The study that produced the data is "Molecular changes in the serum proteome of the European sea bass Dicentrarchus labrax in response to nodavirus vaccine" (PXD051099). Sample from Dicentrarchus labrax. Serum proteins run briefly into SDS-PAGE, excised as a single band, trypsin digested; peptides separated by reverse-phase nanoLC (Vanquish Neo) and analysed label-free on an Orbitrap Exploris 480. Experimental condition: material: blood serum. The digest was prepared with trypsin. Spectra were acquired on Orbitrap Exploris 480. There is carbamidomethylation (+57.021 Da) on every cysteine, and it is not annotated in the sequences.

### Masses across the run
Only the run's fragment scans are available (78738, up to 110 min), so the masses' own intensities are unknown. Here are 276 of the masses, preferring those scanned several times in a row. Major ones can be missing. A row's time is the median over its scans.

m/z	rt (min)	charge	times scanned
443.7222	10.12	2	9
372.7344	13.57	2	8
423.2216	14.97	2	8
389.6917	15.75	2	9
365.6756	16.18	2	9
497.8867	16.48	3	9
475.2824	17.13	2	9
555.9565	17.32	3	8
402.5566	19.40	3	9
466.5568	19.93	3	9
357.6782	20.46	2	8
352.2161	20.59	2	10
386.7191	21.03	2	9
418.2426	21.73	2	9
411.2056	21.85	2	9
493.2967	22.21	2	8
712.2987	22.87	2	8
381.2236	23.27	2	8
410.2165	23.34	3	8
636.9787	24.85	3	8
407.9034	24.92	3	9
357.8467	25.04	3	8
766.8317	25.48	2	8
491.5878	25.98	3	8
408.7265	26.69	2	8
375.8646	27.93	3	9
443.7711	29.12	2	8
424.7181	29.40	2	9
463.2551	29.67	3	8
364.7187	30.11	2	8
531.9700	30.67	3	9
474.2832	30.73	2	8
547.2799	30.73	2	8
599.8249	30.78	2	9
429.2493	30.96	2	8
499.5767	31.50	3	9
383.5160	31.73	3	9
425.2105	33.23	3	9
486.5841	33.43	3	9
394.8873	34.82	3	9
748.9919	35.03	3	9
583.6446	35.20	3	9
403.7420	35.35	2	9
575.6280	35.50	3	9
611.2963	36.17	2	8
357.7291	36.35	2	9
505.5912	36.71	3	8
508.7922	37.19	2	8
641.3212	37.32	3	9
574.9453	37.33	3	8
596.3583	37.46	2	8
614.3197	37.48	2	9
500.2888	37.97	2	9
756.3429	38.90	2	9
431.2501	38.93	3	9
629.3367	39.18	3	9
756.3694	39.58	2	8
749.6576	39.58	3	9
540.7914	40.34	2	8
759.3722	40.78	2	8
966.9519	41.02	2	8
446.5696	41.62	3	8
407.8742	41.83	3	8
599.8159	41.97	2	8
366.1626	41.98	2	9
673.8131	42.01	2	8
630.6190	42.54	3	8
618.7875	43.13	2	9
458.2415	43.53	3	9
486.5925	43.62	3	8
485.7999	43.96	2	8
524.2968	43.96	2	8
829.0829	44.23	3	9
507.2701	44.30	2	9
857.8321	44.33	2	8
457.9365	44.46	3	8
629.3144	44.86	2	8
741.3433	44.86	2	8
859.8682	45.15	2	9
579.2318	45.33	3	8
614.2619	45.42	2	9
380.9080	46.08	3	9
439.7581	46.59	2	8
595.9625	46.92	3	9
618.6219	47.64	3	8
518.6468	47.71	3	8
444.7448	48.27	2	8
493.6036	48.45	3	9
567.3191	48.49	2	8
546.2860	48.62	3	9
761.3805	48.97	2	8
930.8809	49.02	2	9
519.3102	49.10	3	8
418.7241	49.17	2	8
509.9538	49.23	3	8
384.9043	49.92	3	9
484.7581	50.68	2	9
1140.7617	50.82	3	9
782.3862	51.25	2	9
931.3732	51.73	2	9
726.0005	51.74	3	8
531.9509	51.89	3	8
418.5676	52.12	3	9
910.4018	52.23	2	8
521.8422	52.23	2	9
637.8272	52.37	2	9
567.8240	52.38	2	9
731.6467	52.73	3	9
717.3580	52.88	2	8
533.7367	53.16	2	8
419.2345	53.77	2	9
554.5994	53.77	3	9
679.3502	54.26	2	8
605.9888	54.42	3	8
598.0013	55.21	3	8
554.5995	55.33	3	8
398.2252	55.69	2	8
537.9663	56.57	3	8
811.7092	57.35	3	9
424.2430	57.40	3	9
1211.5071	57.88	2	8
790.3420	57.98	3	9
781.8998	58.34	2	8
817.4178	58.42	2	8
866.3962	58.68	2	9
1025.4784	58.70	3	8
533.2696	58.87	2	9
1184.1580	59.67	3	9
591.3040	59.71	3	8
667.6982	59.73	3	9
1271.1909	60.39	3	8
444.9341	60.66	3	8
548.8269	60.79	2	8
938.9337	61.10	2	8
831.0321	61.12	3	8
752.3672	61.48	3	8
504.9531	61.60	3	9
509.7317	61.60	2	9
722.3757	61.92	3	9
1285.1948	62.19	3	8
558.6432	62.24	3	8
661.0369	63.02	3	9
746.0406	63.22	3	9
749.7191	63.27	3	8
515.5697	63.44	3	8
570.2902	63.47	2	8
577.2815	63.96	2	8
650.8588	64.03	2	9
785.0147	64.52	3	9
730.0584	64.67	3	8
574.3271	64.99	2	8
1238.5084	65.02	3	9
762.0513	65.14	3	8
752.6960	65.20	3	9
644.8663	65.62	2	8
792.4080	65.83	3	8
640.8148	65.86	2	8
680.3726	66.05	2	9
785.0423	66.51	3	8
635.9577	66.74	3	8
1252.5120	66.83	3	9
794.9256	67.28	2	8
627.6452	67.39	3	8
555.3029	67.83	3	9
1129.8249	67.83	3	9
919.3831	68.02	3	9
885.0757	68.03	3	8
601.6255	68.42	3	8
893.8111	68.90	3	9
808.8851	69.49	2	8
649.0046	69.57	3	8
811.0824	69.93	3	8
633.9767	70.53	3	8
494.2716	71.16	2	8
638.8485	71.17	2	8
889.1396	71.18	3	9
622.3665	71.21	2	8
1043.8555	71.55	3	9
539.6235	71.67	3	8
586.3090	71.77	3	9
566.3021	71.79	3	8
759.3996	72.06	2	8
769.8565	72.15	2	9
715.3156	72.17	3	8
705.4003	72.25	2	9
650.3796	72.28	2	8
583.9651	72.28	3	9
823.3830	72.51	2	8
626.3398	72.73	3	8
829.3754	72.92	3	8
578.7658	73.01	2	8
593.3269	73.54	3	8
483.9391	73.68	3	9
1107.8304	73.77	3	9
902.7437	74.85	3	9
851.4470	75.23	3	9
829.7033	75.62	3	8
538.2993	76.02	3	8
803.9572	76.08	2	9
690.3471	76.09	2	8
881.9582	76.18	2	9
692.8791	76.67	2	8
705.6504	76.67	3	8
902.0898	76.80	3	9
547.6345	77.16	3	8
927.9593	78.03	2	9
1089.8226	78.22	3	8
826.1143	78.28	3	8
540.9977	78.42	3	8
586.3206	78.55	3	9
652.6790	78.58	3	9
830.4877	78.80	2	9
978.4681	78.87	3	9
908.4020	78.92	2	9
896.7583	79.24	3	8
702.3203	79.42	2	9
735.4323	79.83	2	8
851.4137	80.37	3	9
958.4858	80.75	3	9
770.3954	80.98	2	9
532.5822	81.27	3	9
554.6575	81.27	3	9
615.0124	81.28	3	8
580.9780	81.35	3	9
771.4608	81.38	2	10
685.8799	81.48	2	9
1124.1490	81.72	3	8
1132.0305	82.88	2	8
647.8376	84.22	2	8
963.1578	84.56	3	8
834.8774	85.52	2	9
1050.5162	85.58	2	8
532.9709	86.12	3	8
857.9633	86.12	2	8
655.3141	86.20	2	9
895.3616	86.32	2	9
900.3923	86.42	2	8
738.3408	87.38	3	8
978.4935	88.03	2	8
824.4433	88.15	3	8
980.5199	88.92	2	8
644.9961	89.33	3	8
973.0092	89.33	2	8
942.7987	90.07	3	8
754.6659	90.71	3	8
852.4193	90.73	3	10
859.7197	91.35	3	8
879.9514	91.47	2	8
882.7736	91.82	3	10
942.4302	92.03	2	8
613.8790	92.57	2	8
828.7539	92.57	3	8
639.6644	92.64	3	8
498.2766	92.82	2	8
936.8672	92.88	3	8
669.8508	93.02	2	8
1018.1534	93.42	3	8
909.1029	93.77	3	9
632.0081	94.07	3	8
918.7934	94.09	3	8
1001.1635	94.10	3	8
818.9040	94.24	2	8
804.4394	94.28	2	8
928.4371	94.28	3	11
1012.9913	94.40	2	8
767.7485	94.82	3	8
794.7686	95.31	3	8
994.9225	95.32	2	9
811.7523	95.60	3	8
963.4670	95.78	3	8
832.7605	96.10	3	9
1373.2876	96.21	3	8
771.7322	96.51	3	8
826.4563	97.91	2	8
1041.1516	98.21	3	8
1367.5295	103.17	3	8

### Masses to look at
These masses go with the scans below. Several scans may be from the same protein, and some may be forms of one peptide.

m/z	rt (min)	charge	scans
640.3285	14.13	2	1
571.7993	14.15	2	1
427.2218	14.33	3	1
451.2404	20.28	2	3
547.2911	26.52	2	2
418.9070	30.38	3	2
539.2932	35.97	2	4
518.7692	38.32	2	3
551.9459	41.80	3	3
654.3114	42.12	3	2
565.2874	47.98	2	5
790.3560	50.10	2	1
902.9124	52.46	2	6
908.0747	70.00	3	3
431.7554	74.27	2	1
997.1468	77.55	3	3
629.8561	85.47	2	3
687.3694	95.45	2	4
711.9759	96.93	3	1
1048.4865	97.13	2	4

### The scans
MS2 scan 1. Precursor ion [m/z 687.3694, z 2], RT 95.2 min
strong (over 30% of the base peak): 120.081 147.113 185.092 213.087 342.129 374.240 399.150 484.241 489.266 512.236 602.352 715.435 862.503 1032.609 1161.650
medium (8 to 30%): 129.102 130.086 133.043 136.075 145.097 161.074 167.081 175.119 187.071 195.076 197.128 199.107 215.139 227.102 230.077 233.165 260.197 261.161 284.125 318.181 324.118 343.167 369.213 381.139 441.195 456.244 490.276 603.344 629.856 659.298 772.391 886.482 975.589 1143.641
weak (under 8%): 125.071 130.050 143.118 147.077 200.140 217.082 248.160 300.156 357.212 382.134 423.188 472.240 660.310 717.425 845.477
Likeliest peptide: DPEGLFLLDNIK
Est. probability: 0.99
Other possibilities: nothing close
Protein: Plasma retinol-binding protein II (RETB1, E6ZHA0)
Fragment annotation: F immonium 120.081, y1-H2O 129.102, y1-NH3 130.086, y1 147.113, a2 185.092, internal EG 187.071, b2-H2O 195.076, internal PE-CO 199.107, b2 213.087, internal PE 227.102, internal DN 230.077, internal LF-CO 233.165, y2 260.197, internal LF 261.161, internal PEG 284.125, internal EGL 300.156, internal GLF 318.181, b3-H2O 324.118, b3 342.129, y3-NH3 357.212, y3 374.240, b4-H2O 381.139, b4 399.150, internal LLDN 456.244, y4-NH3 472.240, a5 484.241, y4 489.266, b5 512.236, y5 602.352, y11 2+ 629.856, b6 659.298, y6 715.435, b7 772.391, y7-NH3 845.477, y7 862.503, y8 975.589, y9 1032.609, y10-H2O 1143.641, y10 1161.650

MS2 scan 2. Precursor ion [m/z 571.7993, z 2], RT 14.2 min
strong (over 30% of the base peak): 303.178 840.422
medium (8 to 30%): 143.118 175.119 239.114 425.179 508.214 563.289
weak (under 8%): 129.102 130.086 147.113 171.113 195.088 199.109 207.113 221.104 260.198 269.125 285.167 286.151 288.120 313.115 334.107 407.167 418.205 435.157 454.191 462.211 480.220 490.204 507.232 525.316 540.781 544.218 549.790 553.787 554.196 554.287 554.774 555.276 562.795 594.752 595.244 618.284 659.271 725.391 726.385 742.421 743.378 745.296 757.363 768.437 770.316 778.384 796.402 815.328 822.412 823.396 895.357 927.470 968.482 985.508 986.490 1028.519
Likeliest peptide: PTGLRAEDQR
Est. probability: 0.99
Other possibilities: nothing close
Protein: Plasma retinol-binding protein II (RETB1, E6ZHA0)
Fragment annotation: a2 171.113, y1 175.119, b2 199.109, y2-H2O 285.167, y2-NH3 286.151, y2 303.178, y3 418.205, b5 525.316, parent-H2O 2+ 562.795, parent-NH3 2+ 563.289, y5 618.284, b7 725.391, y6-NH3 757.363, b8-H2O 822.412, b8-NH3 823.396, b8 840.422, y8-NH3 927.470, b9 968.482, y9-NH3 1028.519

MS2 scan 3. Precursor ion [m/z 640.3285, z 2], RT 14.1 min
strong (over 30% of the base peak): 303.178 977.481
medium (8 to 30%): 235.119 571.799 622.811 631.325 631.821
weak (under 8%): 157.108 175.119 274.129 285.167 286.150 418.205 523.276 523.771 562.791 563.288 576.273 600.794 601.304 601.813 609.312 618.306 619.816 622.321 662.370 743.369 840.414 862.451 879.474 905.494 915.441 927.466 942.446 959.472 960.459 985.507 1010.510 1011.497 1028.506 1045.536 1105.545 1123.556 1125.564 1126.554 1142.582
Compared with scan 2, this peptide measures about 137.06 Da heavier. Shared peaks include that scan's y1, y2 and y3. Moved by the same mass: scan 2's b5 to 662.370 (b6 here), b7 to 862.451 (b8 here), b8 to 977.481 (b9 here), b9 to 1105.545 (b10 here).
Likeliest peptide: HPTGLRAEDQR
Est. probability: 0.99
Other possibilities: nothing close
Protein: Plasma retinol-binding protein II (RETB1, E6ZHA0)
Fragment annotation: y1-H2O 157.108, y1 175.119, b2 235.119, y2-H2O 285.167, y2-NH3 286.150, y2 303.178, y3 418.205, y9 2+ 523.276, y10-H2O 2+ 562.791, y10-NH3 2+ 563.288, y10 2+ 571.799, parent-H2O 2+ 631.325, parent-NH3 2+ 631.821, b6 662.370, b8 862.451, y8-NH3 927.466, b9-H2O 959.472, b9-NH3 960.459, b9 977.481, y9-NH3 1028.506, y9 1045.536, b10 1105.545, y10-NH3 1125.564, y10 1142.582

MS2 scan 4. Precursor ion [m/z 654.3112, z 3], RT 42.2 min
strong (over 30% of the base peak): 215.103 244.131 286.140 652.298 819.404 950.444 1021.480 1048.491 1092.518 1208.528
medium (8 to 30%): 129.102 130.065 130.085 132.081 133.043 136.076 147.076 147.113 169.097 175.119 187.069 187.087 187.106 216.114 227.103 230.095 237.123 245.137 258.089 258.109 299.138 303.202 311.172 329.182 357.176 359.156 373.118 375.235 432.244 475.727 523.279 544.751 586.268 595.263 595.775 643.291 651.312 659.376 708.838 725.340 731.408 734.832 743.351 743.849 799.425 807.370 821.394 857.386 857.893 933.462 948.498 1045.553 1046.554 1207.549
Likeliest peptide: RISHTGFCETNLSVDPQ
Est. probability: 0.99
Other possibilities: nothing close
Protein: Plasma retinol-binding protein II (RETB1, E6ZHA0)
Fragment annotation: C(cam) immonium 133.043, y1 147.076, y2-NH3 227.103, y2 244.131, internal TNL-H2O 311.172, internal TNL 329.182, y3 359.156, b9 2+ 544.751, b10-H2O 2+ 586.268, b11-H2O 2+ 643.291, b11 2+ 652.298, b12 2+ 708.838, b13-H2O 2+ 743.351, b13-NH3 2+ 743.849, b7 799.425
Likely co-fragmented peptide: VDAAMCNIEGVK (2+), giving y1 147.113, b2 215.103, b3 286.140, y3 303.202, b4 357.176, y4 432.244, y6 659.376, y7 819.404, y8 950.444, y9 1021.480, y10 1092.518, y11 1207.549

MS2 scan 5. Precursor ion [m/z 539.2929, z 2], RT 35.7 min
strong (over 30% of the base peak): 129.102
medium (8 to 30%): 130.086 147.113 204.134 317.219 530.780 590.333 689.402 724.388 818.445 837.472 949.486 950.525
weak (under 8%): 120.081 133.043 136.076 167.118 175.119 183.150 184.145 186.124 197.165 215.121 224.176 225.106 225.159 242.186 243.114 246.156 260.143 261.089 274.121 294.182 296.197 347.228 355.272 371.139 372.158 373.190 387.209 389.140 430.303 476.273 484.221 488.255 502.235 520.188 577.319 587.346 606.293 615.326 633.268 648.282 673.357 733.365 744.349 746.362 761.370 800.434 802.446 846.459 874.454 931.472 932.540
Likeliest peptide: KMEVCLLGK
Est. probability: 0.99
Other possibilities: nothing close
Protein: Plasma retinol-binding protein II (RETB1, E6ZHA0)
Fragment annotation: y1-H2O 129.102, y1-NH3 130.086, C(cam) immonium 133.043, y1 147.113, y2-H2O 186.124, y2 204.134, b2-NH3 243.114, b2 260.143, y3 317.219, b3-NH3 372.158, internal VCL 373.190, internal CLL 387.209, y4 430.303, b4 488.255, internal EVCL 502.235, internal MEVC 520.188, parent-NH3 2+ 530.780, y5 590.333, b5 648.282, y6 689.402, b6-NH3 744.349, b6 761.370, y7-H2O 800.434, y7 818.445, a7 846.459, b7 874.454, b8 931.472, y8 949.486
Likely co-fragmented peptide: KLLFTETVK (2+), giving b2 242.186, y3 347.228, b3 355.272, y4 476.273, y5 577.319, y6 724.388, y7 837.472, b8 932.540

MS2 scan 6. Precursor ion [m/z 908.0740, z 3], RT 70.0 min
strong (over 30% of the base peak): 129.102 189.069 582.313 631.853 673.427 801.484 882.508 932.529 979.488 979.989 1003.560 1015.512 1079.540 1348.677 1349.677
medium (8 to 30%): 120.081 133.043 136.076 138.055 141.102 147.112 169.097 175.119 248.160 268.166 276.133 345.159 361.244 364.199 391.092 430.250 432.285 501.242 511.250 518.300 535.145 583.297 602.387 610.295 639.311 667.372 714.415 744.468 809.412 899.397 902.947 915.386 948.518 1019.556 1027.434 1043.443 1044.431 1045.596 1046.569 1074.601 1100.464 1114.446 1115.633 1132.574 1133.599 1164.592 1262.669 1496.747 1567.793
Likeliest peptide: unknown

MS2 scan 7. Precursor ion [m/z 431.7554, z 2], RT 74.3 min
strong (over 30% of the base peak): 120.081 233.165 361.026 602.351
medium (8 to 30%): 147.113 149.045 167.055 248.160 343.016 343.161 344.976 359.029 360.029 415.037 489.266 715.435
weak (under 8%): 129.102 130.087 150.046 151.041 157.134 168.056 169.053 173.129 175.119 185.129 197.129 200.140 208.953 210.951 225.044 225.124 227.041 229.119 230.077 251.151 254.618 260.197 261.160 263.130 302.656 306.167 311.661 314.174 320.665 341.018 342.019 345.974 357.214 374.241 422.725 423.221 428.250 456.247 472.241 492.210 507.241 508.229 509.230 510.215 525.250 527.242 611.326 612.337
Compared with scan 1, this peptide measures about 511.23 Da lighter. Recurring here: that scan's y1, y2, y5 and y6. Shifted by that mass: scan 1's b7 to 261.160 (b2 here).
Likeliest peptide: FLLDNIK
Est. probability: 0.99
Other possibilities: nothing close
Protein: Plasma retinol-binding protein II (RETB1, E6ZHA0)
Fragment annotation: F immonium 120.081, y1-H2O 129.102, y1-NH3 130.087, y1 147.113, a2 233.165, y2 260.197, b2 261.160, internal LDN 343.161, y3-NH3 357.214, b3 374.241, internal LLDN 456.247, y4-NH3 472.241, b4 489.266, y5 602.351, y6 715.435

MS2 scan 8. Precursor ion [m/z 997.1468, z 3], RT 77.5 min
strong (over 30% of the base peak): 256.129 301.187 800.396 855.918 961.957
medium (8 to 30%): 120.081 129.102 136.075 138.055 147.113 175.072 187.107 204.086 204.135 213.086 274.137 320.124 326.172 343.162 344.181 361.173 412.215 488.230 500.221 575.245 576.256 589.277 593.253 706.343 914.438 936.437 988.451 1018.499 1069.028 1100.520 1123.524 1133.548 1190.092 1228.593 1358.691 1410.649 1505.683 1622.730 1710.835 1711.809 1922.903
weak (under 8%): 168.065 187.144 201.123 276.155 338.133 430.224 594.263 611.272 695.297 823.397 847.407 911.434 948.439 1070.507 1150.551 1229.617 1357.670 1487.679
Likeliest peptide: SSVSSYLETIPDPQQEKWNPCLEPGK
Est. probability: 0.75
Other possibilities: other (prob. 0.25)
Fragment annotation: y1-H2O 129.102, Y immonium 136.075, y1 147.113, b2 175.072, y2-NH3 187.107, y2 204.135, internal PD 213.086, b3-H2O 256.129, b3 274.137, y3 301.187, internal SSY-H2O 320.124, internal IPD 326.172, internal SSY 338.133, b4-H2O 343.162, internal LET 344.181, b4 361.173, y4-H2O 412.215, y4 430.224, internal PCLE 500.221, b6-H2O 593.253, b6 611.272, internal PDPQQE 695.297, b7-H2O 706.343, y7 800.396, y14-NH3 2+ 847.407, y14 2+ 855.918, y8 914.438, b9-H2O 936.437, y16 2+ 961.957, y17 2+ 1018.499, y18 2+ 1069.028, y9 1100.520, y19 2+ 1133.548, y20 2+ 1190.092, y10 1228.593, y11 1357.670, b14-NH3 1487.679, y14 1710.835, y16 1922.903

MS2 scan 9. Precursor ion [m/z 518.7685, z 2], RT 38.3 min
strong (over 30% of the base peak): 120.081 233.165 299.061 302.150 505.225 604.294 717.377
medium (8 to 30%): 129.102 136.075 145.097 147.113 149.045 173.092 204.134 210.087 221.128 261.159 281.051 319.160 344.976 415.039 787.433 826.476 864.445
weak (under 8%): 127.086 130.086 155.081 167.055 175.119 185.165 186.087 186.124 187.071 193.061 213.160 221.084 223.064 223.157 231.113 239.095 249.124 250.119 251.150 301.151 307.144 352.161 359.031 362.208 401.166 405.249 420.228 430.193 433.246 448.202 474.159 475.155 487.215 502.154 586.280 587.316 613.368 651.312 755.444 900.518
Likeliest peptide: ATFIVGEDGK
Est. probability: 0.99
Other possibilities: nothing close
Protein: Plasma retinol-binding protein II (RETB1, E6ZHA0)
Fragment annotation: F immonium 120.081, y1-H2O 129.102, y1-NH3 130.086, a2 145.097, y1 147.113, b2-H2O 155.081, b2 173.092, internal IV-CO 185.165, y2-H2O 186.124, internal GE 187.071, y2 204.134, internal IV 213.160, internal TF-CO 221.128, internal TF-H2O 231.113, internal FI-CO 233.165, internal TF 249.124, internal FI 261.159, y3-H2O 301.151, b3-H2O 302.150, y3 319.160, internal TFI 362.208, internal VGED 401.166, a4 405.249, y4-H2O 430.193, b4 433.246, y4 448.202, y5-H2O 487.215, y5 505.225, y6-H2O 586.280, y6 604.294, y7 717.377, y8 864.445

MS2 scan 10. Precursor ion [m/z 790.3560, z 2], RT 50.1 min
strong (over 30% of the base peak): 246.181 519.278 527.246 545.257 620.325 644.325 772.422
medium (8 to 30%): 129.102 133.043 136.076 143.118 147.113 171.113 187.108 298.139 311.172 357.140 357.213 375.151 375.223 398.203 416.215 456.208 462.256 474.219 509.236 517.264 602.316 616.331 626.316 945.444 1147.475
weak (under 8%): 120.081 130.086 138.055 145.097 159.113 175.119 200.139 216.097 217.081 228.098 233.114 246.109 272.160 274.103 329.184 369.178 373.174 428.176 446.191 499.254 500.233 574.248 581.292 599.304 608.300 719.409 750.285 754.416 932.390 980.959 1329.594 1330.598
Likeliest peptide: ISHTGFCETNLSVD
Est. probability: 0.55
Other possibilities: other (prob. 0.45)
Protein: Plasma retinol-binding protein II (RETB1, E6ZHA0), if the peptide is right
Fragment annotation: F immonium 120.081, C(cam) immonium 133.043, y2 233.114, b10 2+ 574.248, b8 932.390, b10 1147.475, b12-H2O 1329.594, b12-NH3 1330.598

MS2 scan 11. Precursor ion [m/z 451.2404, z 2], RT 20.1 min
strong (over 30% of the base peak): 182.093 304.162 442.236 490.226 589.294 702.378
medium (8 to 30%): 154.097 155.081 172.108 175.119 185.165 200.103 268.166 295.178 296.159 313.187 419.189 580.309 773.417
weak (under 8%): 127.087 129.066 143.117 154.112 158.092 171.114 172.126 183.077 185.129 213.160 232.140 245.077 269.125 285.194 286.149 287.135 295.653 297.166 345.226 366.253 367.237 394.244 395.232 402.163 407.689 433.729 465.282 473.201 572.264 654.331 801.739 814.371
Likeliest peptide: none found

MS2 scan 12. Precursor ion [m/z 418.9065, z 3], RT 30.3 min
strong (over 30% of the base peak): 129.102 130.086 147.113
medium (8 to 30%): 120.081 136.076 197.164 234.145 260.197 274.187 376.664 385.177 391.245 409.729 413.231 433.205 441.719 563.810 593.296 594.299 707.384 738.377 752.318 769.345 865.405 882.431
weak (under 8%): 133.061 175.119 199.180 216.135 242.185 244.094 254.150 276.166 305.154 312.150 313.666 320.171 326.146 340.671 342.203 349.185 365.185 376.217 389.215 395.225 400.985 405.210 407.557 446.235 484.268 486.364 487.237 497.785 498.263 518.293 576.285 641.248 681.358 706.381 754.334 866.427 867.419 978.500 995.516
Likeliest peptide: [Gln->pyro-Glu]-QREDEKIILK
Est. probability: 0.99
Other possibilities: nothing close
Protein: Leucine zipper protein 1 (luzp1, A0A8C4DHZ5)
Fragment annotation: y1-H2O 129.102, y1-NH3 130.086, y1 147.113, y2-H2O 242.185, y2 260.197, b6-NH3 2+ 376.664, b6 2+ 385.177, parent-NH3 3+ 413.231, b7-NH3 2+ 433.205, b7 2+ 441.719, y4 486.364, b8 2+ 498.263, b5 641.248, b6-NH3 752.318, b6 769.345, b7-NH3 865.405, b7 882.431, b8 995.516

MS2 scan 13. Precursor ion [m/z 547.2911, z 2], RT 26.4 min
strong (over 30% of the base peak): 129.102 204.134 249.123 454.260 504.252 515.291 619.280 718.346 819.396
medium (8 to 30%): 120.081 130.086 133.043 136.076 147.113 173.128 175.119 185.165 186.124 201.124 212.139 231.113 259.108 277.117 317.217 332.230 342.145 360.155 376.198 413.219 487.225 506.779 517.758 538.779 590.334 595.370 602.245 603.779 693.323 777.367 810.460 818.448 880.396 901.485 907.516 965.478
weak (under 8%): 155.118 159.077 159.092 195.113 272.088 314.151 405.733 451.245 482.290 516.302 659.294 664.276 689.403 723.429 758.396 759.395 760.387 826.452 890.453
Relative to scan 5, this peptide measures about 16.00 Da heavier. Recurring here: that scan's y1, y2, y3, y5, y6 and y7. Shifted by that mass: scan 5's b4 to 504.252, b5 to 664.276, b6 to 777.367, b7 to 890.453, y8 to 965.478.
Likeliest peptide: KM[Oxidation]EVCLLGK
Est. probability: 0.99
Other possibilities: nothing close
Protein: Plasma retinol-binding protein II (RETB1, E6ZHA0)
Fragment annotation: y1-H2O 129.102, y1-NH3 130.086, C(cam) immonium 133.043, y1 147.113, y2-H2O 186.124, y2 204.134, b2-CH4SO 212.139, b2-NH3 259.108, y3 317.217, b4-NH3 487.225, b4 504.252, parent-CH4SO 2+ 515.291, parent-NH3 2+ 538.779, y5 590.334, b5 664.276, y6 689.403, b6 777.367, y7 818.448, b7-CH4SO 826.452, b7 890.453, y8-CH4SO 901.485, y8 965.478

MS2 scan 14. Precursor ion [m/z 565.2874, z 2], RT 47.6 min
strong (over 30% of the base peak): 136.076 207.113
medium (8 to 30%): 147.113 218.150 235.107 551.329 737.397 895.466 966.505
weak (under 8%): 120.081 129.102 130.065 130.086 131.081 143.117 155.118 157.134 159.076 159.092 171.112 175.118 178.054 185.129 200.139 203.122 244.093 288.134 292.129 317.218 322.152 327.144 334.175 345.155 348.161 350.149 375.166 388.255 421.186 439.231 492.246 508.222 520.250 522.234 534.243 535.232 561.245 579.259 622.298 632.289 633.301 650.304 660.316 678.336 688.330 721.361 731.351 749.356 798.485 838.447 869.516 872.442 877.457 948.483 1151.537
Likeliest peptide: YAGTWYAVAK
Est. probability: 0.99
Other possibilities: nothing close
Protein: Plasma retinol-binding protein II (RETB1, E6ZHA0)
Fragment annotation: y1-H2O 129.102, y1-NH3 130.086, internal GT-CO 131.081, Y immonium 136.076, internal AV-CO 143.117, y1 147.113, internal GT 159.076, W immonium 159.092, internal AV 171.112, y2-H2O 200.139, a2 207.113, y2 218.150, b2 235.107, internal TW 288.134, b3 292.129, y3 317.218, internal WY-CO 322.152, internal GTW-H2O 327.144, internal YAV 334.175, internal GTW 345.155, internal WY 350.149, b4-H2O 375.166, y4 388.255, internal WYA 421.186, y8-H2O 2+ 439.231, internal GTWY 508.222, internal TWYA 522.234, b5-H2O 561.245, b5 579.259, y6 737.397, y7 838.447, y8-H2O 877.457, y8 895.466, y9 966.505

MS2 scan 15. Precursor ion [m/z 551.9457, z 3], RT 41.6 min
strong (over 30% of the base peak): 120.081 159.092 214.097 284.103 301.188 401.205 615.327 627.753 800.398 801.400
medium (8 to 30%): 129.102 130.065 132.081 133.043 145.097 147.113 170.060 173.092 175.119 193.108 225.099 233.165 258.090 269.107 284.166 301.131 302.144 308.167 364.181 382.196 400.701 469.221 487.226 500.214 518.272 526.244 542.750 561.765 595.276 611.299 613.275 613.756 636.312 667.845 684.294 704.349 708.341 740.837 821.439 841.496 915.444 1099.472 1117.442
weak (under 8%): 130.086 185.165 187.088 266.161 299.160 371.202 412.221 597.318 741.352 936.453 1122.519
Against scan 9, this peptide measures about 617.29 Da heavier. Recurring here: scan 9's b2. Shifted by that mass: that scan's y2 to 821.439 (y8 here), y3 to 936.453 (y9 here), y5 to 1122.519 (y11 here).
Likeliest peptide: ATFIVGEDGKMTASAR
Est. probability: 0.90
Other possibilities: nothing close
Protein: Plasma retinol-binding protein II (RETB1, E6ZHA0)
Fragment annotation: F immonium 120.081, a2 145.097, b2 173.092, y1 175.119, y11 2+ 561.765, y12 2+ 611.299, y6 636.312, y13 2+ 667.845, y8 821.439, y9 936.453, y11 1122.519

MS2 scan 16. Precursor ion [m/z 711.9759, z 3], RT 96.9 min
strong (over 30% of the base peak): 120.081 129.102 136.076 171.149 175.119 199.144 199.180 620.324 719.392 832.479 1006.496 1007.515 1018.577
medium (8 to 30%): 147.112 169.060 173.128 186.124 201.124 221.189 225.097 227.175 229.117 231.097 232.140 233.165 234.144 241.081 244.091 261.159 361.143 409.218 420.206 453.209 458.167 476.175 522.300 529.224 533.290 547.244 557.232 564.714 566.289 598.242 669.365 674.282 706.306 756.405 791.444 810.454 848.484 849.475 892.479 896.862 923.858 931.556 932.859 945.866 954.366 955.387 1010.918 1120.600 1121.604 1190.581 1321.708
Likeliest peptide: LLDSDGTCLDSYSFIFSR plus a calcium ion in place of two protons (+37.947 Da), site not determined
Est. probability: 0.90
Other possibilities: nothing close
Protein: Plasma retinol-binding protein II (RETB1, E6ZHA0)
Fragment annotation: F immonium 120.081, Y immonium 136.076, y1 175.119, a2 199.180, b2 227.175, y3 409.218, y4 522.300, y15 3+ 598.242, y5 669.365, y17 3+ 674.282, parent-NH3 3+ 706.306, y6 756.405, y15 2+ 896.862, y16-NH3 2+ 945.866, y16 2+ 954.366, y8 1006.496, y17 2+ 1010.918

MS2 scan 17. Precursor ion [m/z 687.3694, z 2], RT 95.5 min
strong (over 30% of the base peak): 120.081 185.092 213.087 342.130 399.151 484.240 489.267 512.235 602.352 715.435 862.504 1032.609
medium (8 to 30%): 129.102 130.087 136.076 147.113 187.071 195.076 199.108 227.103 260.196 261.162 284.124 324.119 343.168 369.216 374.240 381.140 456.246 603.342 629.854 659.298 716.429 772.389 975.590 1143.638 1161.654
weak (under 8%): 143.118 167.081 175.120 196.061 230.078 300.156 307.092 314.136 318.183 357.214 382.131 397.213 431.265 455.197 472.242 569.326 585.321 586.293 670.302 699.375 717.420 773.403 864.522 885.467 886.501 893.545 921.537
The same precursor as scan 1 and at about the same time. Shared peaks include that scan's y4, y5, y6, y7, y8, y9, y10 and y11 2+.
Likeliest peptide: DPEGLFLLDNIK
Est. probability: 0.99
Other possibilities: nothing close
Protein: Plasma retinol-binding protein II (RETB1, E6ZHA0)
Fragment annotation: F immonium 120.081, y1-H2O 129.102, y1-NH3 130.087, y1 147.113, a2 185.092, internal EG 187.071, b2-H2O 195.076, internal PE-CO 199.108, b2 213.087, internal PE 227.103, internal DN 230.078, y2 260.196, internal LF 261.162, internal PEG 284.124, internal EGL 300.156, a3 314.136, internal GLF 318.183, b3-H2O 324.119, b3 342.130, y3-NH3 357.214, y3 374.240, b4-H2O 381.140, b4 399.151, internal GLFL 431.265, internal LLDN 456.246, y4-NH3 472.242, a5 484.240, y4 489.267, b5 512.235, y5-NH3 585.321, y5 602.352, y11 2+ 629.854, b6 659.298, y6 715.435, b7 772.389, y7 862.504, b8 885.467, y8 975.590, y9 1032.609, y10-H2O 1143.638, y10 1161.654

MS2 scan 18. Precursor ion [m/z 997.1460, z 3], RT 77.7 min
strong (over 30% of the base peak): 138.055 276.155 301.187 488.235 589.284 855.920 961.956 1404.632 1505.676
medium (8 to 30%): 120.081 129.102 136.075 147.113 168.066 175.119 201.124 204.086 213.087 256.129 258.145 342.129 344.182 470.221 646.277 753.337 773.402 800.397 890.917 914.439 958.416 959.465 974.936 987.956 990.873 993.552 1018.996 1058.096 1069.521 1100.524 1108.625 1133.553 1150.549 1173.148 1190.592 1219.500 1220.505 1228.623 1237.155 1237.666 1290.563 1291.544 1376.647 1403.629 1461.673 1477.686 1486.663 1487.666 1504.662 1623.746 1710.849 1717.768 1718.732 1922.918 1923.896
Likeliest peptide: SSVSSYLETIPDPQQEKWNPCLEPGK
Est. probability: 0.40
Other possibilities: other (prob. 0.60)
Fragment annotation: y1-H2O 129.102, Y immonium 136.075, y1 147.113, b3-H2O 256.129, y3 301.187, internal LET 344.182, y7 800.397, y14 2+ 855.920, y8 914.439, y16 2+ 961.956, y9 1100.524, y19 2+ 1133.553, y10 1228.623, b13 1376.647, b14-NH3 1487.666, y14 1710.849, y16 1922.918

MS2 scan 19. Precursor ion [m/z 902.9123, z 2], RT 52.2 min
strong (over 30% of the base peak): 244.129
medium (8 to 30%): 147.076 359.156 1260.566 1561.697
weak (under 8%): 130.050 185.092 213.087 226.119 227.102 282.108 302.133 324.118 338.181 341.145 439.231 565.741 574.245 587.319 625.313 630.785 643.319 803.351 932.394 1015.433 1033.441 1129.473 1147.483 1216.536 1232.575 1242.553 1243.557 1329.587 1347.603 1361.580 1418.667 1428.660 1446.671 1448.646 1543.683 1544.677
Against scan 4, this peptide measures about 156.10 Da lighter. The peaks in common include that scan's y1, y2 and y3. Moved by the same mass, divided by the ion's charge: that scan's b7 to 643.319 (b6 here), b11 2+ to 574.245 (b10 2+ here), b12 2+ to 630.785 (b11 2+ here).
Likeliest peptide: ISHTGFCETNLSVDPQ
Est. probability: 0.99
Other possibilities: nothing close
Protein: Plasma retinol-binding protein II (RETB1, E6ZHA0)
Fragment annotation: y1-NH3 130.050, y1 147.076, internal DP-CO 185.092, internal DP 213.087, y2-H2O 226.119, y2-NH3 227.102, y2 244.129, internal SVD 302.133, b3 338.181, y3-H2O 341.145, y3 359.156, b4 439.231, b10 2+ 574.245, b6-H2O 625.313, b11 2+ 630.785, b6 643.319, b7 803.351, b8 932.394, b9-H2O 1015.433, b9 1033.441, b10-H2O 1129.473, b10 1147.483, a11 1232.575, b11-H2O 1242.553, b11-H2O isotope 1243.557, b11 1260.566, b12-H2O 1329.587, b12 1347.603, a13 1418.667, b13-H2O 1428.660, b13 1446.671, b14-H2O 1543.683, b14-NH3 1544.677, b14 1561.697

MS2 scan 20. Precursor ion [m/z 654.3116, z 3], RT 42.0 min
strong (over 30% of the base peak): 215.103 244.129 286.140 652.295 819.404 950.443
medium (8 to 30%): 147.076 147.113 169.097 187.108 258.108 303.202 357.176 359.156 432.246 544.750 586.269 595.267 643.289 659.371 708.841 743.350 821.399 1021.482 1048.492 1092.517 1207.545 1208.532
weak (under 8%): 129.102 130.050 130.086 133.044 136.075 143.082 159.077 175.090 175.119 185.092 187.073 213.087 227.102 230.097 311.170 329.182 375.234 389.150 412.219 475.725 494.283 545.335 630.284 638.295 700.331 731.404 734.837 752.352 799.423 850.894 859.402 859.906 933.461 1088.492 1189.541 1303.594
The same precursor as scan 4 and at about the same time. Recurring here: that scan's b7, b9 2+, b11 2+, b12 2+, y1, y2 and y3.
Likeliest peptide: RISHTGFCETNLSVDPQ
Est. probability: 0.99
Other possibilities: nothing close
Protein: Plasma retinol-binding protein II (RETB1, E6ZHA0)
Fragment annotation: y1-NH3 130.050, C(cam) immonium 133.044, y1 147.076, y2-NH3 227.102, y2 244.129, internal TNL-H2O 311.170, internal TNL 329.182, y3 359.156, b4 494.283, b9 2+ 544.750, b10-H2O 2+ 586.269, b11-H2O 2+ 643.289, b11 2+ 652.295, b12-NH3 2+ 700.331, b12 2+ 708.841, b13-H2O 2+ 743.350, b13 2+ 752.352, b7 799.423, b15-NH3 2+ 850.894, b15 2+ 859.402, b15 2+ isotope 859.906, b9 1088.492, b10 1189.541, b11 1303.594
Likely co-fragmented peptide: VDAAMCNIEGVK (2+), giving y1 147.113, b2 215.103, b3 286.140, y3 303.202, b4 357.176, y4 432.246, y6 659.371, y7 819.404, y8 950.443, y9 1021.482, y10 1092.517, y11 1207.545

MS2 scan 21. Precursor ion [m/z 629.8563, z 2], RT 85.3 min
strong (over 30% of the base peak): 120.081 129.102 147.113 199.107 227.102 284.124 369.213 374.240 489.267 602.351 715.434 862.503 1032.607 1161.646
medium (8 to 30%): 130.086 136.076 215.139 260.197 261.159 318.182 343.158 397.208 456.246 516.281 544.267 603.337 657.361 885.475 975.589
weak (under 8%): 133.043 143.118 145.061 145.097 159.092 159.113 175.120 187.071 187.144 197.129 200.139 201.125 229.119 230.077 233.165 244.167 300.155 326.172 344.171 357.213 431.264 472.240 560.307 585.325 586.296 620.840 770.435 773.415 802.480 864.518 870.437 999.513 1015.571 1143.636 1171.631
Against scan 1, this peptide measures about 115.03 Da lighter. The peaks in common include scan 1's y3, y4, y5, y6, y7, y8, y9 and y10. Shifted by that mass: that scan's b3 to 227.102 (b2 here), b4 to 284.124 (b3 here), b5 to 397.208 (b4 here), b7 to 657.361 (b6 here).
Likeliest peptide: PEGLFLLDNIK
Est. probability: 0.99
Other possibilities: nothing close
Protein: Plasma retinol-binding protein II (RETB1, E6ZHA0)
Fragment annotation: F immonium 120.081, y1-H2O 129.102, y1-NH3 130.086, y1 147.113, internal EG 187.071, a2 199.107, internal LD-CO 201.125, b2 227.102, internal LD 229.119, internal DN 230.077, internal LF-CO 233.165, y2 260.197, internal LF 261.159, b3 284.124, internal EGL 300.155, internal GLF 318.182, internal LDN 343.158, y3-NH3 357.213, a4 369.213, y3 374.240, b4 397.208, internal GLFL 431.264, internal LLDN 456.246, y4-NH3 472.240, y4 489.267, y5-NH3 585.325, y5 602.351, b6 657.361, y6 715.434, y7 862.503, b8 885.475, y8 975.589, b9 999.513, y9 1032.607, y10-H2O 1143.636, y10 1161.646

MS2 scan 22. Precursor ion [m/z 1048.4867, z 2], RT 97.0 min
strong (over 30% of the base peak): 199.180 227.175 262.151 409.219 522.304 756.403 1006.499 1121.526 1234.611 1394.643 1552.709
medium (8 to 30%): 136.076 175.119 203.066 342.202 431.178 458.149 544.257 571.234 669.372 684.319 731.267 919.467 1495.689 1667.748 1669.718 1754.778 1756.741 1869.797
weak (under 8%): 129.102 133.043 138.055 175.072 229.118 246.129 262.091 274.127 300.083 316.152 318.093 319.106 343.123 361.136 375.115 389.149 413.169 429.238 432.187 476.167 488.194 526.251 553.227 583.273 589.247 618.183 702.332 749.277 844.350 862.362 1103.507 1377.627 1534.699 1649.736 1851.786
Against scan 16, this peptide measures about 37.95 Da lighter. The peaks in common include that scan's b2, y1, y3, y4, y5, y6 and y8.
Likeliest peptide: LLDSDGTCLDSYSFIFSR
Est. probability: 0.99
Other possibilities: nothing close
Protein: Plasma retinol-binding protein II (RETB1, E6ZHA0)
Fragment annotation: C(cam) immonium 133.043, Y immonium 136.076, internal DS-CO 175.072, y1 175.119, a2 199.180, internal DS 203.066, b2 227.175, internal LD 229.118, y2 262.151, internal DSD-H2O 300.083, internal LDS 316.152, internal DSD 318.093, internal GTC 319.106, b3 342.202, internal SDGT 361.136, internal DSDG 375.115, internal CLD 389.149, y3 409.219, b4 429.238, internal LDSD 431.178, y4 522.304, b5-H2O 526.251, b5 544.257, b6-H2O 583.273, y5 669.372, b7-H2O 684.319, b7 702.332, y6 756.403, b8-H2O 844.350, b8 862.362, y7 919.467, y8 1006.499, y9-H2O 1103.507, y9 1121.526, y10 1234.611, y11 1394.643, y12 1495.689, y13-H2O 1534.699, y13 1552.709, y14-H2O 1649.736, y14 1667.748, y15 1754.778, y16-H2O 1851.786, y16 1869.797

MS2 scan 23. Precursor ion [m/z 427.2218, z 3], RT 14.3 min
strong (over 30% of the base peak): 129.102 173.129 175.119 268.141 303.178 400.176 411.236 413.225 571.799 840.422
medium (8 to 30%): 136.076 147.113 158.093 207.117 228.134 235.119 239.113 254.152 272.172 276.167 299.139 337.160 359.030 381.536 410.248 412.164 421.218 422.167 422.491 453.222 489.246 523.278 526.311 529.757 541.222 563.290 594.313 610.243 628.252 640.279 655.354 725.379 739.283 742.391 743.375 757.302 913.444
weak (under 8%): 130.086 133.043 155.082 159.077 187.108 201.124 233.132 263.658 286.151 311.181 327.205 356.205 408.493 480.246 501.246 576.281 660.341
The same neutral mass as scan 3, at another charge and at about the same time. Shared peaks include scan 3's b2, y1, y2, y9 2+ and y10 2+.
Likeliest peptide: HPTGLRAEDQR
Est. probability: 0.90
Other possibilities: nothing close
Protein: Plasma retinol-binding protein II (RETB1, E6ZHA0)
Fragment annotation: y1-NH3 158.093, y1 175.119, b2 235.119, y2-NH3 286.151, y2 303.178, y10 3+ 381.536, parent-H2O 3+ 421.218, b9 2+ 489.246, y9 2+ 523.278, y10-NH3 2+ 563.290, y10 2+ 571.799
Likely co-fragmented peptide: HTMGNSEIHTR (3+), giving b2 239.113, y2 276.167, y3 413.225, y4 526.311, b5 541.222, b6 628.252, y5 655.354, y8 913.444

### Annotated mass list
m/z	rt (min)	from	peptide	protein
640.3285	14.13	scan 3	HPTGLRAEDQR	RETB1
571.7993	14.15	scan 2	PTGLRAEDQR	RETB1
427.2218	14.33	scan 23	HPTGLRAEDQR	RETB1
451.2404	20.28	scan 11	unknown	-
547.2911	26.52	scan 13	KM[Oxidation]EVCLLGK	RETB1
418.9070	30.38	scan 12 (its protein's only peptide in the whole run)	[Gln->pyro-Glu]-QREDEKIILK	luzp1 (rests on one peptide)
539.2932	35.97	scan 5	KMEVCLLGK	RETB1
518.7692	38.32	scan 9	ATFIVGEDGK	RETB1
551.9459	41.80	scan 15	ATFIVGEDGKMTASAR	RETB1
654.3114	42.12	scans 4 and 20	RISHTGFCETNLSVDPQ	RETB1
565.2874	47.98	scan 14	YAGTWYAVAK	RETB1
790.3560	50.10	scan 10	ISHTGFCETNLSVD (uncertain)	RETB1, if the peptide is right
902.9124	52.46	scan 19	ISHTGFCETNLSVDPQ	RETB1
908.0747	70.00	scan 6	unknown	-
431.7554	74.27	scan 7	FLLDNIK	RETB1
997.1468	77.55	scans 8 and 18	SSVSSYLETIPDPQQEKWNPCLEPGK (uncertain)	-
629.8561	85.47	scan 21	PEGLFLLDNIK	RETB1
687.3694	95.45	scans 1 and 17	DPEGLFLLDNIK	RETB1
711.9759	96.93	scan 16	LLDSDGTCLDSYSFIFSR with a calcium ion in place of two protons (+37.947 Da) (unlocalised)	RETB1
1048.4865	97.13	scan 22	LLDSDGTCLDSYSFIFSR	RETB1

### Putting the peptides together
- Scans 1, 2, 3, 4, 5, 7, 9, 13, 14, 15, 16, 17, 19, 20, 21, 22 and 23: 12 peptides of Plasma retinol-binding protein II (RETB1, E6ZHA0). These scans cover residues 35-44, 46-73, 137-165, 171-179 and 182-198 of its 198 residues. Scan 10 may belong here too.